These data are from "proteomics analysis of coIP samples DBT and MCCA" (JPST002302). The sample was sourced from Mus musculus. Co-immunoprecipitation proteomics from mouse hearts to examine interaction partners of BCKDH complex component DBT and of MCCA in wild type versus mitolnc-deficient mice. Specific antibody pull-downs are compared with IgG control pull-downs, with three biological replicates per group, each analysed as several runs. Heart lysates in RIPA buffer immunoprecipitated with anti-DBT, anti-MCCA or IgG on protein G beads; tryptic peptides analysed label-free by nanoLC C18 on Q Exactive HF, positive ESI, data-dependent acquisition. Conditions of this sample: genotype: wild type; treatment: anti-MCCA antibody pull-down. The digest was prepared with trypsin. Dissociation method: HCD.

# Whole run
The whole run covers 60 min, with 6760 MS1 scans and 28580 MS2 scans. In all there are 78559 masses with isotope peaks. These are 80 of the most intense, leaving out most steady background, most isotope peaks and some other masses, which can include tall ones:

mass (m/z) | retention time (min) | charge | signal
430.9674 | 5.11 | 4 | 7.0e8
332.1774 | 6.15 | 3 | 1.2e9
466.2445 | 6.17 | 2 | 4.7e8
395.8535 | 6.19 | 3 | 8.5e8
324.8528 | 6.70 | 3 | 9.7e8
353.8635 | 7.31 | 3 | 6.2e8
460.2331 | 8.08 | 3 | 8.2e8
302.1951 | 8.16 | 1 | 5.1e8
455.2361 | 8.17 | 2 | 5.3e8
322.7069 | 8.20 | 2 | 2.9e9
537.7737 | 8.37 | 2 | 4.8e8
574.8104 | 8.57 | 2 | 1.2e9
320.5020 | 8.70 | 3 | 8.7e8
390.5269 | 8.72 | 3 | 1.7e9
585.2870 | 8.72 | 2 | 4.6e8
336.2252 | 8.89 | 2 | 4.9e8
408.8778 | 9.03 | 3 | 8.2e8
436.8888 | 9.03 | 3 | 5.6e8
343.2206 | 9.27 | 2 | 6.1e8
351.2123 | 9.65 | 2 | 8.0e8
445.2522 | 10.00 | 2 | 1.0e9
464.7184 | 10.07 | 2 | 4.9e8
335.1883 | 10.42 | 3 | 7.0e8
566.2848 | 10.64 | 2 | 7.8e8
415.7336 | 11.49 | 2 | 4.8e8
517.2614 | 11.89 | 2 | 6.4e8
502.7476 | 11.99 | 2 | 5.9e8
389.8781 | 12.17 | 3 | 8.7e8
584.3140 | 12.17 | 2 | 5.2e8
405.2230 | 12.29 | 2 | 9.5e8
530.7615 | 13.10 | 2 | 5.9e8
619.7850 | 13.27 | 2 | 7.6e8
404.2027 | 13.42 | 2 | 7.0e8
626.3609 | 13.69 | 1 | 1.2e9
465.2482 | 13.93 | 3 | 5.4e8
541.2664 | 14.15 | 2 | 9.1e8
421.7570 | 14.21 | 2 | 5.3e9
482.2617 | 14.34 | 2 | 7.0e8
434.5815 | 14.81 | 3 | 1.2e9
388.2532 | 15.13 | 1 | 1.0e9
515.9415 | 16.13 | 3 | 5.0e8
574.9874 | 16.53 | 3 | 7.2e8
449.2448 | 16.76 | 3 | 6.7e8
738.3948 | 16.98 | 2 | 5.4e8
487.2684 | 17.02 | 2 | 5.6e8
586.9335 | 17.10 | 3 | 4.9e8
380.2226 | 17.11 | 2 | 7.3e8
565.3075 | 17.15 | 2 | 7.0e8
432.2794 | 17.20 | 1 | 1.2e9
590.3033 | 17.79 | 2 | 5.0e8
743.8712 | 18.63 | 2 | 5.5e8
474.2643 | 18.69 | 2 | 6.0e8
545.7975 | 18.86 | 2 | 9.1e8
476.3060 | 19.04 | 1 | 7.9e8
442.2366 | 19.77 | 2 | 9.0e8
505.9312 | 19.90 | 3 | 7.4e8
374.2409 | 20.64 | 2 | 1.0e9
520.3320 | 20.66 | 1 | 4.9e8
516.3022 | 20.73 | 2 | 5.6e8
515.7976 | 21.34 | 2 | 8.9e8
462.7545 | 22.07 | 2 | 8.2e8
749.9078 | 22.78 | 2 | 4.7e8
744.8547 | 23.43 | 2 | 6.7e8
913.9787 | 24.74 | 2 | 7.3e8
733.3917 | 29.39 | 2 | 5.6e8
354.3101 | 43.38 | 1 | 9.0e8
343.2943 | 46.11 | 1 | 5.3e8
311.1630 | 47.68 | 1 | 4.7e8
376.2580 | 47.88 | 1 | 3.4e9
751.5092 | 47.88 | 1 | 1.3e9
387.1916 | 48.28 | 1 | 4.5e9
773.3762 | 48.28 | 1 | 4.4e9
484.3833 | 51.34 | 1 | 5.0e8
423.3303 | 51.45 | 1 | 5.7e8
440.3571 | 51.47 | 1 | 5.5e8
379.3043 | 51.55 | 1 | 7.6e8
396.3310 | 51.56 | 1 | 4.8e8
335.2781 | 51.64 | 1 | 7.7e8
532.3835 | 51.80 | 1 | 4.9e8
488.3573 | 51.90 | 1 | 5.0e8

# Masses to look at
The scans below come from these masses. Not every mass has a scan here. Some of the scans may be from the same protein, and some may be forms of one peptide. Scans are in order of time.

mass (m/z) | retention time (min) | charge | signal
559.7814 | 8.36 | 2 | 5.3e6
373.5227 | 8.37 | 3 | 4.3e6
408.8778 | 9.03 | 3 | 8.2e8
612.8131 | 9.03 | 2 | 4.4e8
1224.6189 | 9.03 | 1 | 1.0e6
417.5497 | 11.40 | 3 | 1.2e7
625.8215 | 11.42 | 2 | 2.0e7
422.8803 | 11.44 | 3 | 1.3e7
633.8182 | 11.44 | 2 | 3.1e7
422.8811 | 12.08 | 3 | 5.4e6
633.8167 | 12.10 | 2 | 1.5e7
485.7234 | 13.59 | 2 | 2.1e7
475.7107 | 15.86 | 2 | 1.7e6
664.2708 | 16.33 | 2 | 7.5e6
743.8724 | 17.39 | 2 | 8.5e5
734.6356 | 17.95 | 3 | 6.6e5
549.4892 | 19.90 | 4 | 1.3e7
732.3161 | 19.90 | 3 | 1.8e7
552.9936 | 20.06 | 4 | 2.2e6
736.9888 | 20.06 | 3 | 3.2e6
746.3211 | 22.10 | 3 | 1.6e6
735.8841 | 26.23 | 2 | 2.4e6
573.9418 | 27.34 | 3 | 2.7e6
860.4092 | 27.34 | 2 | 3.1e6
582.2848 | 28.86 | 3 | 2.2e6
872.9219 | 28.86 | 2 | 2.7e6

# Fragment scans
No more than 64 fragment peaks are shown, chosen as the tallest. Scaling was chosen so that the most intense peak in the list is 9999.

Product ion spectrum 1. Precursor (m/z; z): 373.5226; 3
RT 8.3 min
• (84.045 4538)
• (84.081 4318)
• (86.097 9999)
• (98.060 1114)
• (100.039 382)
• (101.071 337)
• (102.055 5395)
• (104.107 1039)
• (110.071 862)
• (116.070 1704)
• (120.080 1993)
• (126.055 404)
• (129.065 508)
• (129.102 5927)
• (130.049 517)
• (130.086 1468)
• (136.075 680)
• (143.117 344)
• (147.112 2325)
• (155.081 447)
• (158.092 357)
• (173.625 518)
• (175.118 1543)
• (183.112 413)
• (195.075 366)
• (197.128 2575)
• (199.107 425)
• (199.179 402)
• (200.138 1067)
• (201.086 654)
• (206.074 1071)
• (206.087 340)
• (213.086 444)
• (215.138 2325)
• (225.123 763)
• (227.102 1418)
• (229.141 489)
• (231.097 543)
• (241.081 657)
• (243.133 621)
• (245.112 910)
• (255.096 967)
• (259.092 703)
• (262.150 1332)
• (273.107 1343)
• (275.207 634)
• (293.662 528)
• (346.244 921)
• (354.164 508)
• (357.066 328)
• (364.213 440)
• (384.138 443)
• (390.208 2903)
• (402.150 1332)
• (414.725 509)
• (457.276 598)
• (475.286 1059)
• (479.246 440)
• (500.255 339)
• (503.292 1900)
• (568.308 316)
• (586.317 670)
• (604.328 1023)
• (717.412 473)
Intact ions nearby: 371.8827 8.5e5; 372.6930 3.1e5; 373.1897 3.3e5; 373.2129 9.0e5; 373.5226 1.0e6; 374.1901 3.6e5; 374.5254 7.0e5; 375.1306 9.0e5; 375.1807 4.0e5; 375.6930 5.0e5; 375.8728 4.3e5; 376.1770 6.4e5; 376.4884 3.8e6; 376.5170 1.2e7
Best hit: [Acetyl]-TEELEEAKK - fairly high, 85%
Fragment assignments:
  86.097 imm L/I
  129.102 y1-H2O+
  102.055 imm E
  84.045 imm E-H2O
  84.081 imm K-NH3
  147.112 y1+
  116.070 a1+
  130.086 y1-NH3+
  273.107 b2+
  402.150 b3+
  475.286 y4+
  604.328 y5+
  255.096 b2-H2O+
  346.244 y3+
  245.112 a2+
  586.317 y5-H2O+
  275.207 y2+
  457.276 y4-H2O+
  293.662 y5-H2O++
  173.625 y3++
  414.725 y7-H2O++
  229.141 y4-H2O++
  717.412 y6+
  384.138 b3-H2O+
  479.246 y8-H2O++

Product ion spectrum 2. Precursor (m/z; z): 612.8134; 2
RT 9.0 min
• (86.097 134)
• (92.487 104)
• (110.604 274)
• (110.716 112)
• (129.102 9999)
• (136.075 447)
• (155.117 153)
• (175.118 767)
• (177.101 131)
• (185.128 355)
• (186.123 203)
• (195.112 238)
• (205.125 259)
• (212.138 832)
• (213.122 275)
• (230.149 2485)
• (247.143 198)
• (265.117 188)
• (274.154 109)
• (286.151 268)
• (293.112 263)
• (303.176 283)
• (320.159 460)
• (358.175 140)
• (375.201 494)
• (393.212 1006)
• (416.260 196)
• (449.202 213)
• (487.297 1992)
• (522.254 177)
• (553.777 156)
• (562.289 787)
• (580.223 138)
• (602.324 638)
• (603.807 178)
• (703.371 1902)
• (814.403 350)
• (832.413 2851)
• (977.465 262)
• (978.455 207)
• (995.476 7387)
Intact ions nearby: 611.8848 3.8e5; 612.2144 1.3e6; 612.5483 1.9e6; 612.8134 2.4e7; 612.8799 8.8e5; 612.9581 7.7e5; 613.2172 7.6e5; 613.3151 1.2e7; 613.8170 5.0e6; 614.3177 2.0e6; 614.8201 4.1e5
Best hit: TKYETDAIQR - high, 99%
Fragment assignments:
  995.476 y8+
  832.413 y7+
  230.149 b2+
  487.297 y4+
  703.371 y6+
  393.212 b3+
  212.138 b2-H2O+
  562.289 y9++
  175.118 y1+
  602.324 y5+
  375.201 b3-H2O+
  136.075 imm Y
  185.128 internal AI
  814.403 y7-H2O+
  303.176 y2+
  213.122 b2-NH3+
  286.151 y2-NH3+
  293.112 internal YE
  977.465 y8-H2O+
  978.455 y8-NH3+
  416.260 y3+
  265.117 internal YE-CO
  603.807 precursor-H2O++
  522.254 b4+
  553.777 y9-NH3++
  86.097 imm L/I

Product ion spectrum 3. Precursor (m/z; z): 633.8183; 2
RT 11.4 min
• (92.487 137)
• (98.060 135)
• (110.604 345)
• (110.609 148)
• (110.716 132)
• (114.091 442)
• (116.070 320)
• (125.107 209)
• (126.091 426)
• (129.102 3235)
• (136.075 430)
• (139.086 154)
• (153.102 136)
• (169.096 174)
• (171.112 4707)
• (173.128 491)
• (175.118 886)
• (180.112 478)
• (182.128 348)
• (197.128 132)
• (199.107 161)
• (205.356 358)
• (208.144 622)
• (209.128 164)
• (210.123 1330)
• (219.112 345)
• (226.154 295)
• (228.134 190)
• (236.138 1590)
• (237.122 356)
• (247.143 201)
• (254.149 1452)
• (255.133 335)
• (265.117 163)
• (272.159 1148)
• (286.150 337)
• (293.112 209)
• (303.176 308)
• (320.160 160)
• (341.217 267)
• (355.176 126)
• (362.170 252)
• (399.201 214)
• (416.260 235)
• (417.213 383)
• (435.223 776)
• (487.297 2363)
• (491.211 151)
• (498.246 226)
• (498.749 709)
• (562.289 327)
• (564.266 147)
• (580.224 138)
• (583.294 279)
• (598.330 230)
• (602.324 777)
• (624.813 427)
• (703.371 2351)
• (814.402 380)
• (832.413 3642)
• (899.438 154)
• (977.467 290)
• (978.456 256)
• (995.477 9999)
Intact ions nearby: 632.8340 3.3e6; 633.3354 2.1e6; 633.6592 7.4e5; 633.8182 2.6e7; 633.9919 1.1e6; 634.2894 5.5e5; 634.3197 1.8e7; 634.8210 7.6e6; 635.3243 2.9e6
Against scan 2, the neutral mass is about 42.01 Da heavier. Recurring here: scan 2's y2+, y3+, y4+, y5+, y6+, y7+, y8+ and y9++. Moved by the same mass: that scan's b2+ to 272.159, b3+ to 435.223, b4+ to 564.266.
Best hit: [Acetyl]-TKYETDAIQR - fairly high, 85%
Fragment assignments:
  995.477 y8+
  832.413 y7+
  487.297 y4+
  703.371 y6+
  254.149 b2-H2O+
  272.159 b2+
  175.118 y1+
  602.324 y5+
  435.223 b3+
  136.075 imm Y
  624.813 precursor-H2O++
  417.213 b3-H2O+
  814.402 y7-H2O+
  286.150 y2-NH3+
  255.133 b2-NH3+
  562.289 y9++
  116.070 a1+
  303.176 y2+
  977.467 y8-H2O+
  978.456 y8-NH3+
  416.260 y3+
  498.246 y8++
  293.112 internal YE
  265.117 internal YE-CO
  564.266 b4+

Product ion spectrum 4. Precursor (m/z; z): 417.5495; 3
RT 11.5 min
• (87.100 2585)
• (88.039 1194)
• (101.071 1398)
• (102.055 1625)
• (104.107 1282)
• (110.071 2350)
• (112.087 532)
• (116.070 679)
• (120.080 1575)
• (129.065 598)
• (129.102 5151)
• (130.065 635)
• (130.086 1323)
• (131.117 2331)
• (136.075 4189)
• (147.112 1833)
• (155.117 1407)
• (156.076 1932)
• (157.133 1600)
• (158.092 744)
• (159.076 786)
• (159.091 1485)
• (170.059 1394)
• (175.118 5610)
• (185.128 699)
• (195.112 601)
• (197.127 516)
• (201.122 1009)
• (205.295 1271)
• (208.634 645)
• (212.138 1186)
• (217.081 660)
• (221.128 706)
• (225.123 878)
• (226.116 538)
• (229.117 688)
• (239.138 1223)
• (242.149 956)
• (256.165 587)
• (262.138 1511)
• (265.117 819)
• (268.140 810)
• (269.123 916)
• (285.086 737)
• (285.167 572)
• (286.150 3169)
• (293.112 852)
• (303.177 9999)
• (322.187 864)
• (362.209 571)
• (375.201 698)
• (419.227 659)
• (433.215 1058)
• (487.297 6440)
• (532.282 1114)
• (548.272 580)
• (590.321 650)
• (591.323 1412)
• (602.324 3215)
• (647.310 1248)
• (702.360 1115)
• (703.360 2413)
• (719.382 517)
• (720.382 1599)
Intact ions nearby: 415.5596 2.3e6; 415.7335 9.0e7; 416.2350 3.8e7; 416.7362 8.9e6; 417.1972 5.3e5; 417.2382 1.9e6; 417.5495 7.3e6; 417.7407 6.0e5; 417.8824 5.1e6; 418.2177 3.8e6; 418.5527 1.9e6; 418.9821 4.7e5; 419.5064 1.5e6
Compared with scan 2, this peptide measures about 26.01 Da heavier. The peaks in common include that scan's y1+, y2+, y4+ and y5+. Moved by the same mass: scan 2's b2+ to 256.165, b3+ to 419.227, b4+ to 548.272.
Best hit: [Delta:H(2)C(2)]-TKYETDAIQR - fairly high, 85%
Fragment assignments:
  303.177 y2+
  487.297 y4+
  175.118 y1+
  136.075 imm Y
  602.324 y5+
  286.150 y2-NH3+
  102.055 imm E
  101.071 imm Q
  239.138 b2-NH3+
  88.039 imm D
  158.092 y1-NH3+
  419.227 b3+
  208.634 y3++
  256.165 b2+
  548.272 b4+
  285.167 y2-H2O+
  112.087 imm R-NH3

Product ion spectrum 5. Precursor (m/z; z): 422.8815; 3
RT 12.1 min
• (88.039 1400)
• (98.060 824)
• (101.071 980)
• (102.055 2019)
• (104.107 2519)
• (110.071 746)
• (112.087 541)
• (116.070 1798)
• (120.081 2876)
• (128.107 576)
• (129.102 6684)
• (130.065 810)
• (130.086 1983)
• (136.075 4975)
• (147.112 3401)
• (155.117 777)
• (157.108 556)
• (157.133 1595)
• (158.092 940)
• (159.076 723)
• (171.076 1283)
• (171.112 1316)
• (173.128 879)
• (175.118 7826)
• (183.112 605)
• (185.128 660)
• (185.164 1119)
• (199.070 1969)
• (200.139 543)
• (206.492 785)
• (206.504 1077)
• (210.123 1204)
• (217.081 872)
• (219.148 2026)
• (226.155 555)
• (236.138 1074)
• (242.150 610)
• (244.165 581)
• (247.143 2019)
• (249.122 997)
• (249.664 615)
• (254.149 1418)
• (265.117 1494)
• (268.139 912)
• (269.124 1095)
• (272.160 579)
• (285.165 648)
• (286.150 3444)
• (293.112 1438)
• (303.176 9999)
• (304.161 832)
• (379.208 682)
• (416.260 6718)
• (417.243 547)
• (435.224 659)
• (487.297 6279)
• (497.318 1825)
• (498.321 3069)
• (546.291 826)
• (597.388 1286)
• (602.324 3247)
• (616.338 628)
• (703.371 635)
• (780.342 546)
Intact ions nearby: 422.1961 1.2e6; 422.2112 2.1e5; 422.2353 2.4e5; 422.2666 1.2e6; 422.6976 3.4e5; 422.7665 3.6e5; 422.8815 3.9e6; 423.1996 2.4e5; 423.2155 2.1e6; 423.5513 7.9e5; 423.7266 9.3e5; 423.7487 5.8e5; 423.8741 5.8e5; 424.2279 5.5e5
The same neutral mass as scan 3, in a different charge state. Recurring here: scan 3's b2+, b3+, y1+, y2+, y3+, y4+, y5+ and y6+.
Best hit: [Acetyl]-TKYETDAIQR - fairly high, 85%
Fragment assignments:
  303.176 y2+
  175.118 y1+
  416.260 y3+
  487.297 y4+
  136.075 imm Y
  286.150 y2-NH3+
  602.324 y5+
  102.055 imm E
  199.070 internal TD-H2O
  116.070 a1+
  157.133 internal AI-CO
  265.117 internal YE-CO
  293.112 internal YE
  254.149 b2-H2O+
  88.039 imm D
  101.071 imm Q
  158.092 y1-NH3+
  217.081 internal TD
  185.128 internal AI
  435.224 b3+
  285.165 y2-H2O+
  703.371 y6+
  242.150 internal IQ
  244.165 a2+
  272.160 b2+
  157.108 y1-H2O+
  780.342 b6+
  112.087 imm R-NH3

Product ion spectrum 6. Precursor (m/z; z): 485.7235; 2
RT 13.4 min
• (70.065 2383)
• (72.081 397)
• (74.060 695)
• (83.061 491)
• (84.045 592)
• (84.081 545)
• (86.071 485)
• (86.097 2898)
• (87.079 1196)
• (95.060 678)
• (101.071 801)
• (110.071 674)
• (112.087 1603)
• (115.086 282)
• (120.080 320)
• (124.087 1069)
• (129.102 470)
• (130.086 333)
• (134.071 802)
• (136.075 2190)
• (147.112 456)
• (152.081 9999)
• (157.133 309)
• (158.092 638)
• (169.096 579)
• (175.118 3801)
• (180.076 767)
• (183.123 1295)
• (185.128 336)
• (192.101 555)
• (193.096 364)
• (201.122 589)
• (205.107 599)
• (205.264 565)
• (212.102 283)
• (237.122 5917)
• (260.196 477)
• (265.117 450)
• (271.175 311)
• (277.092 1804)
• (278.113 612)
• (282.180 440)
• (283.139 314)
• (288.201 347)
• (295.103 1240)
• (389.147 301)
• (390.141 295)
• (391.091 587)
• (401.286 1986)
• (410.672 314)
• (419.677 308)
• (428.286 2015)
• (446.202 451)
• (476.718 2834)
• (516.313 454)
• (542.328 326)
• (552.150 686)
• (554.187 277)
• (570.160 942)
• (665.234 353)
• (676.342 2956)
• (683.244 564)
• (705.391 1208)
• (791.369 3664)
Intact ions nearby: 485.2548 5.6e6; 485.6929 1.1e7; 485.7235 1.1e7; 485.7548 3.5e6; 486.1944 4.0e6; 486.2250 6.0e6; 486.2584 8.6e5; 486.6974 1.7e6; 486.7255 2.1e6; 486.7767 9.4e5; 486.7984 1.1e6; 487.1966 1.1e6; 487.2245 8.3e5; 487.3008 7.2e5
Best hit: [Acetyl]-HDC[Carbamidomethyl]DLLR - fairly high, 90%
Fragment assignments:
  152.081 a1+
  175.118 y1+
  791.369 y6+
  676.342 y5+
  86.097 imm L/I
  476.718 precursor-H2O++
  401.286 y3+
  277.092 b2-H2O+
  112.087 imm R-NH3
  295.103 b2+
  570.160 b4+
  180.076 b1+
  552.150 b4-H2O+
  110.071 imm H
  158.092 y1-NH3+
  391.091 internal DC[Carbamidomethyl]D
  683.244 b5+
  516.313 y4+
  665.234 b5-H2O+
  288.201 y2+
  271.175 y2-NH3+
  389.147 internal C[Carbamidomethyl]DL

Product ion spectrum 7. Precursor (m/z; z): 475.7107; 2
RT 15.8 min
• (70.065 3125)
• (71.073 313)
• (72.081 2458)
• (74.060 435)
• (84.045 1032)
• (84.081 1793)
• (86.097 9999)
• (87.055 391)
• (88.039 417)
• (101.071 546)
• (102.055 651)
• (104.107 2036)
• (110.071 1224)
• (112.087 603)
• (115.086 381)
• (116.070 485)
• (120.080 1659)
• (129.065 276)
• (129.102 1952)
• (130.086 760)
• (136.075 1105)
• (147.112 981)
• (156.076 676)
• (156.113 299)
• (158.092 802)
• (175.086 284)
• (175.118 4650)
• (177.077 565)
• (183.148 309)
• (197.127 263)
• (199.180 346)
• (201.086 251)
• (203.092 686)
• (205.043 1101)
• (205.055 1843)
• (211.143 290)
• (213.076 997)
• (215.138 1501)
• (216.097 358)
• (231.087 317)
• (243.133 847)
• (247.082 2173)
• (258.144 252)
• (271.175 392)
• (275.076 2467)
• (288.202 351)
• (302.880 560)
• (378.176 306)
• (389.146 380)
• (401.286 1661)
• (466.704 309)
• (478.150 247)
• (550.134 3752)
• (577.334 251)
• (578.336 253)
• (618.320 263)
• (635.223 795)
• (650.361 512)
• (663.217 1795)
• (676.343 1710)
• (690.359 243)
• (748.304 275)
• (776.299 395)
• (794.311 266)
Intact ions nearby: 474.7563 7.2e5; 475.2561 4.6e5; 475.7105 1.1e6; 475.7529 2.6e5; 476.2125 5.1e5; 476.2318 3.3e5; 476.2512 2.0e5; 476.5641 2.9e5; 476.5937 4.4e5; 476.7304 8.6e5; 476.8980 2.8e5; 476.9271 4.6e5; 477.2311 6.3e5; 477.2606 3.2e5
Against scan 6, this peptide measures about 20.03 Da lighter. The peaks in common include scan 6's y1+, y2+, y3+ and y5+. Shifted by that mass: that scan's b2+ to 275.076, b4+ to 550.134, b5+ to 663.217.
Best hit: HDC[Carbamidomethyl]DLLR + a sodium ion in place of a proton (+21.982 Da) (site open) - fairly high, 90%
Fragment assignments:
  86.097 imm L/I
  175.118 y1+
  550.134 b4+
  275.076 b2+
  247.082 a2+
  663.217 b5+
  676.343 y5+
  401.286 y3+
  110.071 imm H
  158.092 y1-NH3+
  635.223 a5+
  112.087 imm R-NH3
  88.039 imm D
  776.299 b6+
  271.175 y2-NH3+
  389.146 internal C[Carbamidomethyl]DL
  288.202 y2+
  466.704 precursor-H2O++
  748.304 a6+

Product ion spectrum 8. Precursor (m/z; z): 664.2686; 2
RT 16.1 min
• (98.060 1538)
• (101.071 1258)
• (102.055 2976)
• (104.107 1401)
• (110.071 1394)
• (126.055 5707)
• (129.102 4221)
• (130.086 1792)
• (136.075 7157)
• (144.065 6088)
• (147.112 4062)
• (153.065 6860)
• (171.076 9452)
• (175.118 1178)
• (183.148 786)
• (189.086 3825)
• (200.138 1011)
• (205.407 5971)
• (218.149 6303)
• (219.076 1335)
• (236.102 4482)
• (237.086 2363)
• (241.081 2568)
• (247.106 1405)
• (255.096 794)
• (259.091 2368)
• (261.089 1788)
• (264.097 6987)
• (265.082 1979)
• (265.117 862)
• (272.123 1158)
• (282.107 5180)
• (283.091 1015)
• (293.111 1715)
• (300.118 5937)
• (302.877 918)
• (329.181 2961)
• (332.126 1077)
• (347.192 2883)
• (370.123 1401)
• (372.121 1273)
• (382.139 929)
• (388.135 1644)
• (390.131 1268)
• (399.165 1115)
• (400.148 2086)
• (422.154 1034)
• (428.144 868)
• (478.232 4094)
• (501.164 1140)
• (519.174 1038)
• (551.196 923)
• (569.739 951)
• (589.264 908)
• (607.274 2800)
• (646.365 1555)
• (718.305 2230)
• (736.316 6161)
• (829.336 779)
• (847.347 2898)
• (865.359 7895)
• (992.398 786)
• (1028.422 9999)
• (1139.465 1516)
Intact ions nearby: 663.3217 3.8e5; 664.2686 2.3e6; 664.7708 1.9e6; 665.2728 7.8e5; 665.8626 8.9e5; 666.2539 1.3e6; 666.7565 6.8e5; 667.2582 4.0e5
Best hit: [Acetyl]-EQYEEEMEAK - fairly high, 90%
Fragment assignments:
  1028.422 y8+
  865.359 y7+
  136.075 imm Y
  218.149 y2+
  736.316 y6+
  144.065 a1+
  300.118 b2+
  282.107 b2-H2O+
  129.102 y1-H2O+
  478.232 y4+
  147.112 y1+
  102.055 imm E
  329.181 y3-H2O+
  847.347 y7-H2O+
  347.192 y3+
  607.274 y5+
  241.081 internal EE-H2O
  259.091 internal EE
  718.305 y6-H2O+
  130.086 y1-NH3+
  261.089 internal EM
  293.111 internal YE
  388.135 internal EEE
  370.123 internal EEE-H2O
  372.121 internal EEM-H2O
  390.131 internal EEM
  101.071 imm Q
  272.123 a2+
  332.126 internal MEA
  519.174 internal EEEM
  422.154 internal YEE
  283.091 b2-NH3+
  200.138 y2-H2O+
  569.739 y9-H2O++
  551.196 internal YEEE
  589.264 y5-H2O+
  265.117 internal YE-CO

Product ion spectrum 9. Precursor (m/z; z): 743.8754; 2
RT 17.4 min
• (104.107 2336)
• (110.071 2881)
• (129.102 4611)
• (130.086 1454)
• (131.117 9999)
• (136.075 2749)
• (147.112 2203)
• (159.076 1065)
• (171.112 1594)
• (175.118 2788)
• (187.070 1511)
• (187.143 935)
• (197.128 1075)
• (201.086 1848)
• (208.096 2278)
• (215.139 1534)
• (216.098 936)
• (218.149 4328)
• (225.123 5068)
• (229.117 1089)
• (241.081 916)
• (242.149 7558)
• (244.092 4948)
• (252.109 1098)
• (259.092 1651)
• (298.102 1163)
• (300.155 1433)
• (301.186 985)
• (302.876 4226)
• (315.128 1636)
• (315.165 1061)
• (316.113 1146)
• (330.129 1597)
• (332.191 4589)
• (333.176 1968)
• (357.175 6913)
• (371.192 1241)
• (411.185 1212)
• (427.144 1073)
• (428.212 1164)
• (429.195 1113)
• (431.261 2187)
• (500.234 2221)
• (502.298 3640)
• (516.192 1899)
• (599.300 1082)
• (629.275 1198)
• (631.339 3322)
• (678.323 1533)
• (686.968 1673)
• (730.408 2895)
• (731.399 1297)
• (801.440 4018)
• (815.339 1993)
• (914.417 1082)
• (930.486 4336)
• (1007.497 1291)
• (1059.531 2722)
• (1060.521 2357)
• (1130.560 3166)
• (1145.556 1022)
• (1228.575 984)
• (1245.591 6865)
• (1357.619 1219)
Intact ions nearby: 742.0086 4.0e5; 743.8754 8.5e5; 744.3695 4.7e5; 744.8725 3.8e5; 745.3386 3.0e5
Best hit: LQDAEEAVEAVNAK - fairly high, 90%
Fragment assignments:
  242.149 b2+
  357.175 b3+
  1245.591 y12+
  225.123 b2-NH3+
  244.092 internal QD
  129.102 y1-H2O+
  332.191 y3+
  930.486 y9+
  218.149 y2+
  801.440 y8+
  502.298 y5+
  631.339 y6+
  1130.560 y11+
  730.408 y7+
  1059.531 y10+
  147.112 y1+
  431.261 y4+
  201.086 internal AE
  259.092 internal EE
  315.128 internal QDA
  330.129 internal AEE
  171.112 internal AV
  678.323 y13-H2O++
  187.070 internal DA
  130.086 y1-NH3+
  300.155 internal EAV
  371.192 internal AVEA
  411.185 b4-NH3+
  428.212 b4+
  298.102 internal DAE-H2O
  316.113 internal DAE
  429.195 internal EEAV
  229.117 internal VE
  159.076 internal DA-CO
  315.165 y3-NH3+
  1228.575 y12-NH3+
  216.098 internal QD-CO
  241.081 internal EE-H2O

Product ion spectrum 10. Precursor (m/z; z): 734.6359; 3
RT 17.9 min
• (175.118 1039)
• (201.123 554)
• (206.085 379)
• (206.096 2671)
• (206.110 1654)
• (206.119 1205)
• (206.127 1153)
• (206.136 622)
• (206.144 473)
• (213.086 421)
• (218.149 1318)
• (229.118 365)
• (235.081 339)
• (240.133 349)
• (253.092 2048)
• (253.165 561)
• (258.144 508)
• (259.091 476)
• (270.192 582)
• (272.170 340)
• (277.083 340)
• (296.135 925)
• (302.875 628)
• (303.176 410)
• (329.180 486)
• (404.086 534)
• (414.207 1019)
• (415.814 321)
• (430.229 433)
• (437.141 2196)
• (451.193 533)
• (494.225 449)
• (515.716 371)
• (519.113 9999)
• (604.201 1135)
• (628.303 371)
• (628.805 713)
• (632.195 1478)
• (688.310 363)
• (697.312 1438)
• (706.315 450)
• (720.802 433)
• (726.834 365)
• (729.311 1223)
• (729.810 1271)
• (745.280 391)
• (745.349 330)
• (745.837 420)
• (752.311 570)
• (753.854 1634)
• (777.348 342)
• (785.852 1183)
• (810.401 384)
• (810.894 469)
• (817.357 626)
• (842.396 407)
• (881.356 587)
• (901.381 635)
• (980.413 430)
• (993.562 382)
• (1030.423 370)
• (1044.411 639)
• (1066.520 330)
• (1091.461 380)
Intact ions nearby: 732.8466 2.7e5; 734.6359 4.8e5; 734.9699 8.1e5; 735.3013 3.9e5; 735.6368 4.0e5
Best hit: HDC[Trioxidation]DLLREQYEEEM[Oxidation]EAK - fairly high, 90%
Fragment assignments:
  519.113 b4+
  253.092 b2+
  753.854 y12-CH4SO++
  632.195 b5+
  697.312 y11-CH4SO++
  218.149 y2+
  729.810 y11++ iso1
  729.311 y11++
  785.852 y12++
  604.201 a5+
  414.207 internal REQ
  1044.411 y8+
  901.381 b7+
  817.357 y7-CH4SO+
  881.356 y7+
  270.192 internal LR
  752.311 y6+
  201.123 y2-NH3+
  404.086 b3+
  451.193 b7++
  329.180 y3-H2O+
  259.091 internal EE
  494.225 y4+
  430.229 y4-CH4SO+
  720.802 y11-NH3++
  980.413 y8-CH4SO+
  842.396 y13++
  745.280 b6+
  810.401 y13-CH4SO++
  515.716 b8++
  1030.423 b8+
  229.118 internal DL
  688.310 y6-CH4SO+
  777.348 y12-NH3++
  277.083 internal EM[Oxidation]
  235.081 b2-H2O+

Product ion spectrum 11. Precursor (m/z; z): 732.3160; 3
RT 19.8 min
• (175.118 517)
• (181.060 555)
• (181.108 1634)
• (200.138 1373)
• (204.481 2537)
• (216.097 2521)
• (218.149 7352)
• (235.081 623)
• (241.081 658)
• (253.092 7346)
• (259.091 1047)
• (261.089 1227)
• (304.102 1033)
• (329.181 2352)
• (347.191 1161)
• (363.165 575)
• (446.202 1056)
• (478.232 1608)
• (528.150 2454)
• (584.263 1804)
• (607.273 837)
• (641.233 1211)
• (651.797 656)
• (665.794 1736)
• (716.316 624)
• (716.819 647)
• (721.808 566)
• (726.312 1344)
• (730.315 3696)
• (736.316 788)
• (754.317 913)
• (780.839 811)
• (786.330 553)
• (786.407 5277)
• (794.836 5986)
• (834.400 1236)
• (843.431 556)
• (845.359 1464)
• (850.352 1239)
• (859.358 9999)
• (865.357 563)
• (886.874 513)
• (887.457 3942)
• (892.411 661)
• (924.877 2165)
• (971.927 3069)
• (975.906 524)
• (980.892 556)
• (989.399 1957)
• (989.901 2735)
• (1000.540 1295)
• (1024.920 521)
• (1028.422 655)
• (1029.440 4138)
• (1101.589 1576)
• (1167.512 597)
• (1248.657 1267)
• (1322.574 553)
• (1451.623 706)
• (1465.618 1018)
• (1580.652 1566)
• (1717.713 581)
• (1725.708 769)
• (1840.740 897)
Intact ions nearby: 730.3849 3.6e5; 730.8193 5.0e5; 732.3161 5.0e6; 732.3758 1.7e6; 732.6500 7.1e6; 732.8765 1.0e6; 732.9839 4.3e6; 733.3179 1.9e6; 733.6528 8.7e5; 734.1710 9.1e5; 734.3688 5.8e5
Against scan 8, this peptide measures about 867.40 Da heavier. Shared peaks include scan 8's y2+, y3+, y4+, y5+, y6+, y7+ and y8+. Shifted by that mass: that scan's b2+ to 1167.512 (b9+ here).
Best hit: HDC[Carbamidomethyl]DLLREQYEEEMEAK - high, 99%
Fragment assignments:
  859.358 b13++
  218.149 y2+
  253.092 b2+
  794.836 b12++
  1029.440 y16++
  730.315 b11++
  971.927 y15++
  989.901 b15++ iso1
  528.150 b4+
  329.181 y3-H2O+
  924.877 b14++
  989.399 b15++
  584.263 b9++
  665.794 b10++
  478.232 y4+
  200.138 y2-H2O+
  726.312 precursor-H2O+++
  850.352 b13-H2O++
  834.400 y13++
  261.089 internal EM
  641.233 b5+
  347.191 y3+
  259.091 internal EE
  754.317 b6+
  607.273 y5+
  736.316 y6+
  892.411 b7-H2O+
  241.081 internal EE-H2O
  1028.422 y8+
  235.081 b2-H2O+
  1167.512 b9+
  1717.713 b13+
  721.808 b11-NH3++
  865.357 y7+
  980.892 b15-NH3++
  786.330 b12-NH3++
  1024.920 b16++
Probably co-isolated: SQFTITPGSEQIR [z=2] - y1+ 175.118, b2+ 216.097, b3+ 363.165, y7+ 786.407, y8+ 887.457, y9+ 1000.540, y10+ 1101.589, y11+ 1248.657

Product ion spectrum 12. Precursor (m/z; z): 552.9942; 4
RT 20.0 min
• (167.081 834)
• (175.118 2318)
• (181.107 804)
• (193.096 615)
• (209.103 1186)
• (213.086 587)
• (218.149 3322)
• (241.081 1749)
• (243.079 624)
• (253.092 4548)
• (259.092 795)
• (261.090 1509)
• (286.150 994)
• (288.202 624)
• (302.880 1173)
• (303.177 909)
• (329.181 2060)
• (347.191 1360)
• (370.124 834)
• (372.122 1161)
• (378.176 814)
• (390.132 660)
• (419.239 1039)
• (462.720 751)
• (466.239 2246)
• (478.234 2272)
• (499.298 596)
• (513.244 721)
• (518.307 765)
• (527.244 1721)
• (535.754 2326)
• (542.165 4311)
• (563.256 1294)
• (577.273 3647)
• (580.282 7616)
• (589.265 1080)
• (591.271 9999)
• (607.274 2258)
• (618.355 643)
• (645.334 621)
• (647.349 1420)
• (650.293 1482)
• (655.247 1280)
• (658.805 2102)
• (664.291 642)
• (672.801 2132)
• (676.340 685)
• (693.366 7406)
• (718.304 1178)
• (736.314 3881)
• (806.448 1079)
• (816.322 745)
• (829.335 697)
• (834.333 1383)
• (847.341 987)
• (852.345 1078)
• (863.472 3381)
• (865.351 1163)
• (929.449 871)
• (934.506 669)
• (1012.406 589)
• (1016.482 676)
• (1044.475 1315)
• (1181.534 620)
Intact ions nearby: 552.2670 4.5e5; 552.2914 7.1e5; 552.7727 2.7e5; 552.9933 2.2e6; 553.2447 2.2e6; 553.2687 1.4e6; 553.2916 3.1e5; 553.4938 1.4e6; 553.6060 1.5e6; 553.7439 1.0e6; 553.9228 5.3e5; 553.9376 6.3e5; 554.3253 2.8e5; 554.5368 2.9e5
Relative to scan 11, the neutral mass is about 14.02 Da heavier. Shared peaks include scan 11's b2+, y2+, y3+, y4+, y5+, y6+ and y7+. Moved by the same mass, divided by the ion's charge: scan 11's b4+ to 542.165, b5+ to 655.247, b9+ to 1181.534, b9++ to 591.271, b10++ to 672.801.
Best hit: HDC[Propionamide]DLLREQYEEEMEAK - medium, 75%
Fragment assignments:
  591.271 b9++
  253.092 b2+
  542.165 b4+
  736.314 y6+
  577.273 internal REQY
  218.149 y2+
  478.234 y4+
  607.274 y5+
  672.801 b10++
  329.181 y3-H2O+
  241.081 internal EE-H2O
  527.244 b8++
  261.090 internal EM
  347.191 y3+
  655.247 b5+
  718.304 y6-H2O+
  865.351 y7+
  372.122 internal EEM-H2O
  589.265 y5-H2O+
  286.150 internal RE
  847.341 y7-H2O+
  259.092 internal EE
  462.720 b7++
  390.132 internal EEM
  664.291 b10-NH3++
  243.079 internal EM-H2O
  1181.534 b9+

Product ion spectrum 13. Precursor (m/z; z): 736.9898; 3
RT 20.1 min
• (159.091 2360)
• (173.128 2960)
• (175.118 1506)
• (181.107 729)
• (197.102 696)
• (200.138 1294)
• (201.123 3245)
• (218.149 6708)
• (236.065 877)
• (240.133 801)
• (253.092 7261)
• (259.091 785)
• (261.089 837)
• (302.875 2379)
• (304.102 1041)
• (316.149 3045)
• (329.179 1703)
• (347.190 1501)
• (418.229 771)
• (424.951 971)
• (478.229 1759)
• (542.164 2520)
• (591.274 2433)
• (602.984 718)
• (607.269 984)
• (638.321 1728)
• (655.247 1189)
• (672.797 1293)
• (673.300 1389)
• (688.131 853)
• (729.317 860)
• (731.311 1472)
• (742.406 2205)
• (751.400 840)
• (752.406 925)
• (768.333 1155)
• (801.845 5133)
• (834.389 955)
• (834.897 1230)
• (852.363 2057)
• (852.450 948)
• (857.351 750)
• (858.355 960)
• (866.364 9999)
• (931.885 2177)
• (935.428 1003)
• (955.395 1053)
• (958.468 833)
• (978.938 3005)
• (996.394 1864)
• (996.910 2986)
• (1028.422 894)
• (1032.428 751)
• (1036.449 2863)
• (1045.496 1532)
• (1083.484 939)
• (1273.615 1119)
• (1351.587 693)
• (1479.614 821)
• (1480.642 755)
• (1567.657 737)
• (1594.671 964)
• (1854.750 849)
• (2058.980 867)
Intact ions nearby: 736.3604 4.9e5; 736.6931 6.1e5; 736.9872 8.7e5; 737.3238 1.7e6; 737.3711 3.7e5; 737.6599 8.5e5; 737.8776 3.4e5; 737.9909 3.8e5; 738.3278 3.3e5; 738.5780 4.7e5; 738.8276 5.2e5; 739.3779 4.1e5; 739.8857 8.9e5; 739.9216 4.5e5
Best hit: no peptide assigned

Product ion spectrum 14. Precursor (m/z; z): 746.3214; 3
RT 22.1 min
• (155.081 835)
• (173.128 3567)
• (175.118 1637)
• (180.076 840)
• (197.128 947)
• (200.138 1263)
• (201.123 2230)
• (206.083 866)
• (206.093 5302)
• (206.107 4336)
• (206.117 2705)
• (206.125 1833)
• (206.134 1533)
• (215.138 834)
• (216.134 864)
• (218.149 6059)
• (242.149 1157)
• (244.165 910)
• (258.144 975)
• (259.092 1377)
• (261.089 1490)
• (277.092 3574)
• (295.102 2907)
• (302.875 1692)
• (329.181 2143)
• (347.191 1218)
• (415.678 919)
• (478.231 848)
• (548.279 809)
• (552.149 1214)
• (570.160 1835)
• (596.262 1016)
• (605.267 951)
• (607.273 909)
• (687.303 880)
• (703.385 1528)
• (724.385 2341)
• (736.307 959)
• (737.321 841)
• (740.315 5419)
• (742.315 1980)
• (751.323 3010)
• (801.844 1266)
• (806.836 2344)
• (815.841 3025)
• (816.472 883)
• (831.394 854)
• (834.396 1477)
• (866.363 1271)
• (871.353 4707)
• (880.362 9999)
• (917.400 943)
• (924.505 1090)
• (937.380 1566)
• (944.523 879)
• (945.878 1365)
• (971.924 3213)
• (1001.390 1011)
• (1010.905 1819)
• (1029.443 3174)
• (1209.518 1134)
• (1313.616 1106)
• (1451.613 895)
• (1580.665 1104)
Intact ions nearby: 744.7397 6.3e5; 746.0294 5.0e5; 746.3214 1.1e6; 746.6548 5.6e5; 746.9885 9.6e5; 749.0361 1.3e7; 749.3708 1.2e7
Relative to scan 11, the neutral mass is about 42.02 Da heavier. Shared peaks include scan 11's y2+, y3+, y4+, y5+, y13++, y15++ and y16++. Moved by the same mass, divided by the ion's charge: that scan's b2+ to 295.102, b4+ to 570.160, b9+ to 1209.518, b9++ to 605.267, b11++ to 751.323.
Best hit: [Acetyl]-HDC[Carbamidomethyl]DLLREQYEEEMEAK - fairly high, 85%
Fragment assignments:
  880.362 b13++
  218.149 y2+
  740.315 precursor-H2O+++
  871.353 b13-H2O++
  277.092 b2-H2O+
  971.924 y15++
  1029.443 y16++
  815.841 b12++
  751.323 b11++
  295.102 b2+
  806.836 b12-H2O++
  201.123 y2-NH3+
  329.181 y3-H2O+
  742.315 b11-H2O++
  570.160 b4+
  261.089 internal EM
  834.396 y13++
  259.092 internal EE
  945.878 b14++
  200.138 y2-H2O+
  347.191 y3+
  552.149 b4-H2O+
  1209.518 b9+
  596.262 b9-H2O++
  1001.390 b15-H2O++
  605.267 b9++
  607.273 y5+
  478.231 y4+
  180.076 b1+

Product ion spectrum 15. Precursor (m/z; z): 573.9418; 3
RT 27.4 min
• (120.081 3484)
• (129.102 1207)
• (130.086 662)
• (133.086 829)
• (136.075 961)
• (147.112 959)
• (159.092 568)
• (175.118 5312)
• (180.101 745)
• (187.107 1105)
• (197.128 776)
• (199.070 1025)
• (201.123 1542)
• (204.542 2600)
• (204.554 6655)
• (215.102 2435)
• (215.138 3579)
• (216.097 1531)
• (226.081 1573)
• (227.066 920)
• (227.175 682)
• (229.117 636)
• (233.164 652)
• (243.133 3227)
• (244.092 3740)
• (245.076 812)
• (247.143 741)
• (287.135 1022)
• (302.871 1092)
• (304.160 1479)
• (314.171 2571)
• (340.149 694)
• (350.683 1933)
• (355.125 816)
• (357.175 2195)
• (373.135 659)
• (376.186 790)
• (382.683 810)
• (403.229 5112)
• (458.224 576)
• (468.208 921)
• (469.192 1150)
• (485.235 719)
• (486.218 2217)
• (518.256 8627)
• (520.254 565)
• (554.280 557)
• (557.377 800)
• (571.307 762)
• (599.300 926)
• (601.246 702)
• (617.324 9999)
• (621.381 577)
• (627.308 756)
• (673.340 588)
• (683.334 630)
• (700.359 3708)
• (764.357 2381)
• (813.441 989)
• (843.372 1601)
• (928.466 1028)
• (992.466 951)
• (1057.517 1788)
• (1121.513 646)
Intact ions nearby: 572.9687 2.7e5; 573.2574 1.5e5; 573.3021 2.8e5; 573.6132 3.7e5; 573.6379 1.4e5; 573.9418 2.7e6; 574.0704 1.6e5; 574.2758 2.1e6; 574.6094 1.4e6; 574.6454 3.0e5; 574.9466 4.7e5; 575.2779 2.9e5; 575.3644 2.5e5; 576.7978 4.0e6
Best hit: LQ[Deamidated]NEIEDLM[Oxidation]VDVER - high, 98%
Fragment assignments:
  617.324 y5+
  518.256 y4+
  175.118 y1+
  403.229 y3+
  244.092 internal Q[Deamidated]N
  700.359 y6-CH4SO+
  215.138 a2+
  243.133 b2+
  314.171 internal VDV
  215.102 internal VD
  764.357 y6+
  486.218 b4+
  357.175 b3+
  350.683 y6-CH4SO++
  1057.517 y9-CH4SO+
  843.372 b7+
  201.123 internal DL-CO
  216.097 internal Q[Deamidated]N-CO
  304.160 y2+
  469.192 b4-NH3+
  187.107 internal VD-CO
  928.466 y8-CH4SO+
  287.135 y2-NH3+
  813.441 y7-CH4SO+
  992.466 y8+
  599.300 b5+
  468.208 b4-H2O+
  227.066 internal ED-H2O
  355.125 internal Q[Deamidated]NE-H2O
  245.076 internal ED
  382.683 y6++
  571.307 a5+
  340.149 b3-NH3+
  373.135 internal Q[Deamidated]NE
  1121.513 y9+
  229.117 internal DL
  458.224 a4+

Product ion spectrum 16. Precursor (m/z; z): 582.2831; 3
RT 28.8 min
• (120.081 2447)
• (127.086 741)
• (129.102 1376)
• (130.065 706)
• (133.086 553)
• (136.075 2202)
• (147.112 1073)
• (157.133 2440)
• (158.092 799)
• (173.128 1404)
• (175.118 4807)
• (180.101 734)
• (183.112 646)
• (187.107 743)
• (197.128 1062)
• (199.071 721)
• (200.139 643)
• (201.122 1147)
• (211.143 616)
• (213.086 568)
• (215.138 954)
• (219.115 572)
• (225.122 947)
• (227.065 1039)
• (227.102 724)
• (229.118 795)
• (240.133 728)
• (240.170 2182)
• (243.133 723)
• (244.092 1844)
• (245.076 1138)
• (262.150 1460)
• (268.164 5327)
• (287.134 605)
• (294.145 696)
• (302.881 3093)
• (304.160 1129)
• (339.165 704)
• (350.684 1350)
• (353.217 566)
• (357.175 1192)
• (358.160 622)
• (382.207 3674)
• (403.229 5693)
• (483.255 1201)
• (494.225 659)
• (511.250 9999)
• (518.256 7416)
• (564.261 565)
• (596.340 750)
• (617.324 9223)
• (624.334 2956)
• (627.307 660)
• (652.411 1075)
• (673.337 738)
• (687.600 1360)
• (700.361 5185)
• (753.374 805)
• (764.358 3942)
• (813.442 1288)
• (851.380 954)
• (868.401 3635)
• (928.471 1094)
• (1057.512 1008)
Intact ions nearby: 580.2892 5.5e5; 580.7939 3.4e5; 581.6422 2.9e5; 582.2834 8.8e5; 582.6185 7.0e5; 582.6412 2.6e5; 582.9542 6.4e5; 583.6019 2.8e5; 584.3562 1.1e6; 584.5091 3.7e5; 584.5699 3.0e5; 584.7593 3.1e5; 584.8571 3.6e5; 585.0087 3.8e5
Against scan 15, the neutral mass is about 25.02 Da heavier. Shared peaks include that scan's y1+, y2+, y3+, y4+, y5+ and y6+. Shifted by that mass: that scan's b2+ to 268.164, b3+ to 382.207, b4+ to 511.250, b5+ to 624.334, b7+ to 868.401.
Best hit: [Delta:H(2)C(2)]-LQNEIEDLM[Oxidation]VDVER - fairly high, 90%
Fragment assignments:
  511.250 b4+
  617.324 y5+
  518.256 y4+
  403.229 y3+
  268.164 b2+
  700.361 y6-CH4SO+
  175.118 y1+
  764.358 y6+
  382.207 b3+
  868.401 b7+
  624.334 b5+
  240.170 a2+
  244.092 internal NE
  813.442 y7-CH4SO+
  483.255 a4+
  357.175 internal NEI
  201.122 internal DL-CO
  245.076 internal ED
  304.160 y2+
  928.471 y8-CH4SO+
  227.065 internal ED-H2O
  1057.512 y9-CH4SO+
  215.138 internal EI-CO
  851.380 b7-NH3+
  225.122 internal EI-H2O
  753.374 b6+
  158.092 y1-NH3+
  229.118 internal DL
  596.340 a5+
  243.133 internal EI
  339.165 internal NEI-H2O
  494.225 b4-NH3+
  358.160 internal IED
  287.134 y2-NH3+

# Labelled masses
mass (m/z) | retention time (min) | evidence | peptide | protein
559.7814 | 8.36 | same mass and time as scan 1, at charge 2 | [Acetyl]-TEELEEAKK | Myh6 (or a close relative)
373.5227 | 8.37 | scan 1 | [Acetyl]-TEELEEAKK | Myh6 (or a close relative)
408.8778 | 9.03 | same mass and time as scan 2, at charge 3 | TKYETDAIQR | Myh6 (or a close relative)
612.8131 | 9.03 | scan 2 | TKYETDAIQR | Myh6 (or a close relative)
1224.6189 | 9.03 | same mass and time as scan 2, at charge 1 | TKYETDAIQR | Myh6 (or a close relative)
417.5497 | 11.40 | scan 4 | [Delta:H(2)C(2)]-TKYETDAIQR | Myh6 (or a close relative)
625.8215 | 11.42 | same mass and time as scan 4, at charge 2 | [Delta:H(2)C(2)]-TKYETDAIQR | Myh6 (or a close relative)
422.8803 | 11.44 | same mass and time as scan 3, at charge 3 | [Acetyl]-TKYETDAIQR | Myh6 (or a close relative)
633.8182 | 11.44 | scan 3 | [Acetyl]-TKYETDAIQR | Myh6 (or a close relative)
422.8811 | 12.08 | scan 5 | [Acetyl]-TKYETDAIQR | Myh6 (or a close relative)
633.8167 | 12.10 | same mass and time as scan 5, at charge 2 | [Acetyl]-TKYETDAIQR | Myh6 (or a close relative)
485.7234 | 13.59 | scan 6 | [Acetyl]-HDC[Carbamidomethyl]DLLR | Myh6 (or a close relative)
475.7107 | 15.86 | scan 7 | HDC[Carbamidomethyl]DLLR with a sodium ion in place of a proton (+21.982 Da); the site is not settled | Myh6 (or a close relative)
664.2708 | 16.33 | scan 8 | [Acetyl]-EQYEEEMEAK | Myh6
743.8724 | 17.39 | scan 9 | LQDAEEAVEAVNAK | Myh6 (or a close relative)
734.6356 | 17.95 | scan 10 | HDC[Trioxidation]DLLREQYEEEM[Oxidation]EAK | Myh6
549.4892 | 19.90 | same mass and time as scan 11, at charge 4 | HDC[Carbamidomethyl]DLLREQYEEEMEAK | Myh6
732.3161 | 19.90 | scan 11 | HDC[Carbamidomethyl]DLLREQYEEEMEAK | Myh6
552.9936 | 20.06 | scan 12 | HDC[Propionamide]DLLREQYEEEMEAK (uncertain) | Myh6, if the peptide is right
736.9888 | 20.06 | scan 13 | unassigned | -
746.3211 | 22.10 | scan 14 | [Acetyl]-HDC[Carbamidomethyl]DLLREQYEEEMEAK | Myh6
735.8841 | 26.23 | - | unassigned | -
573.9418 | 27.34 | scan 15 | LQ[Deamidated]NEIEDLM[Oxidation]VDVER | Myh6 (or a close relative)
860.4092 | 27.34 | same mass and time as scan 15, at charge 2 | LQ[Deamidated]NEIEDLM[Oxidation]VDVER | Myh6 (or a close relative)
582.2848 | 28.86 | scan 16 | [Delta:H(2)C(2)]-LQNEIEDLM[Oxidation]VDVER | Myh6 (or a close relative)
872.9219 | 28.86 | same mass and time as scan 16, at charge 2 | [Delta:H(2)C(2)]-LQNEIEDLM[Oxidation]VDVER | Myh6 (or a close relative)

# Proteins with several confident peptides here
- Scans 1, 2, 3, 4, 5, 6, 7, 8, 9, 10, 11, 14, 15 and 16: 7 peptides of Myosin-6 (Myh6, Q02566). These scans cover residues 1340-1356, 1375-1393, 1399-1412 and 1423-1436 of its 1938 residues. 5 of the peptides could also come from a close relative. Scan 12 may belong here too.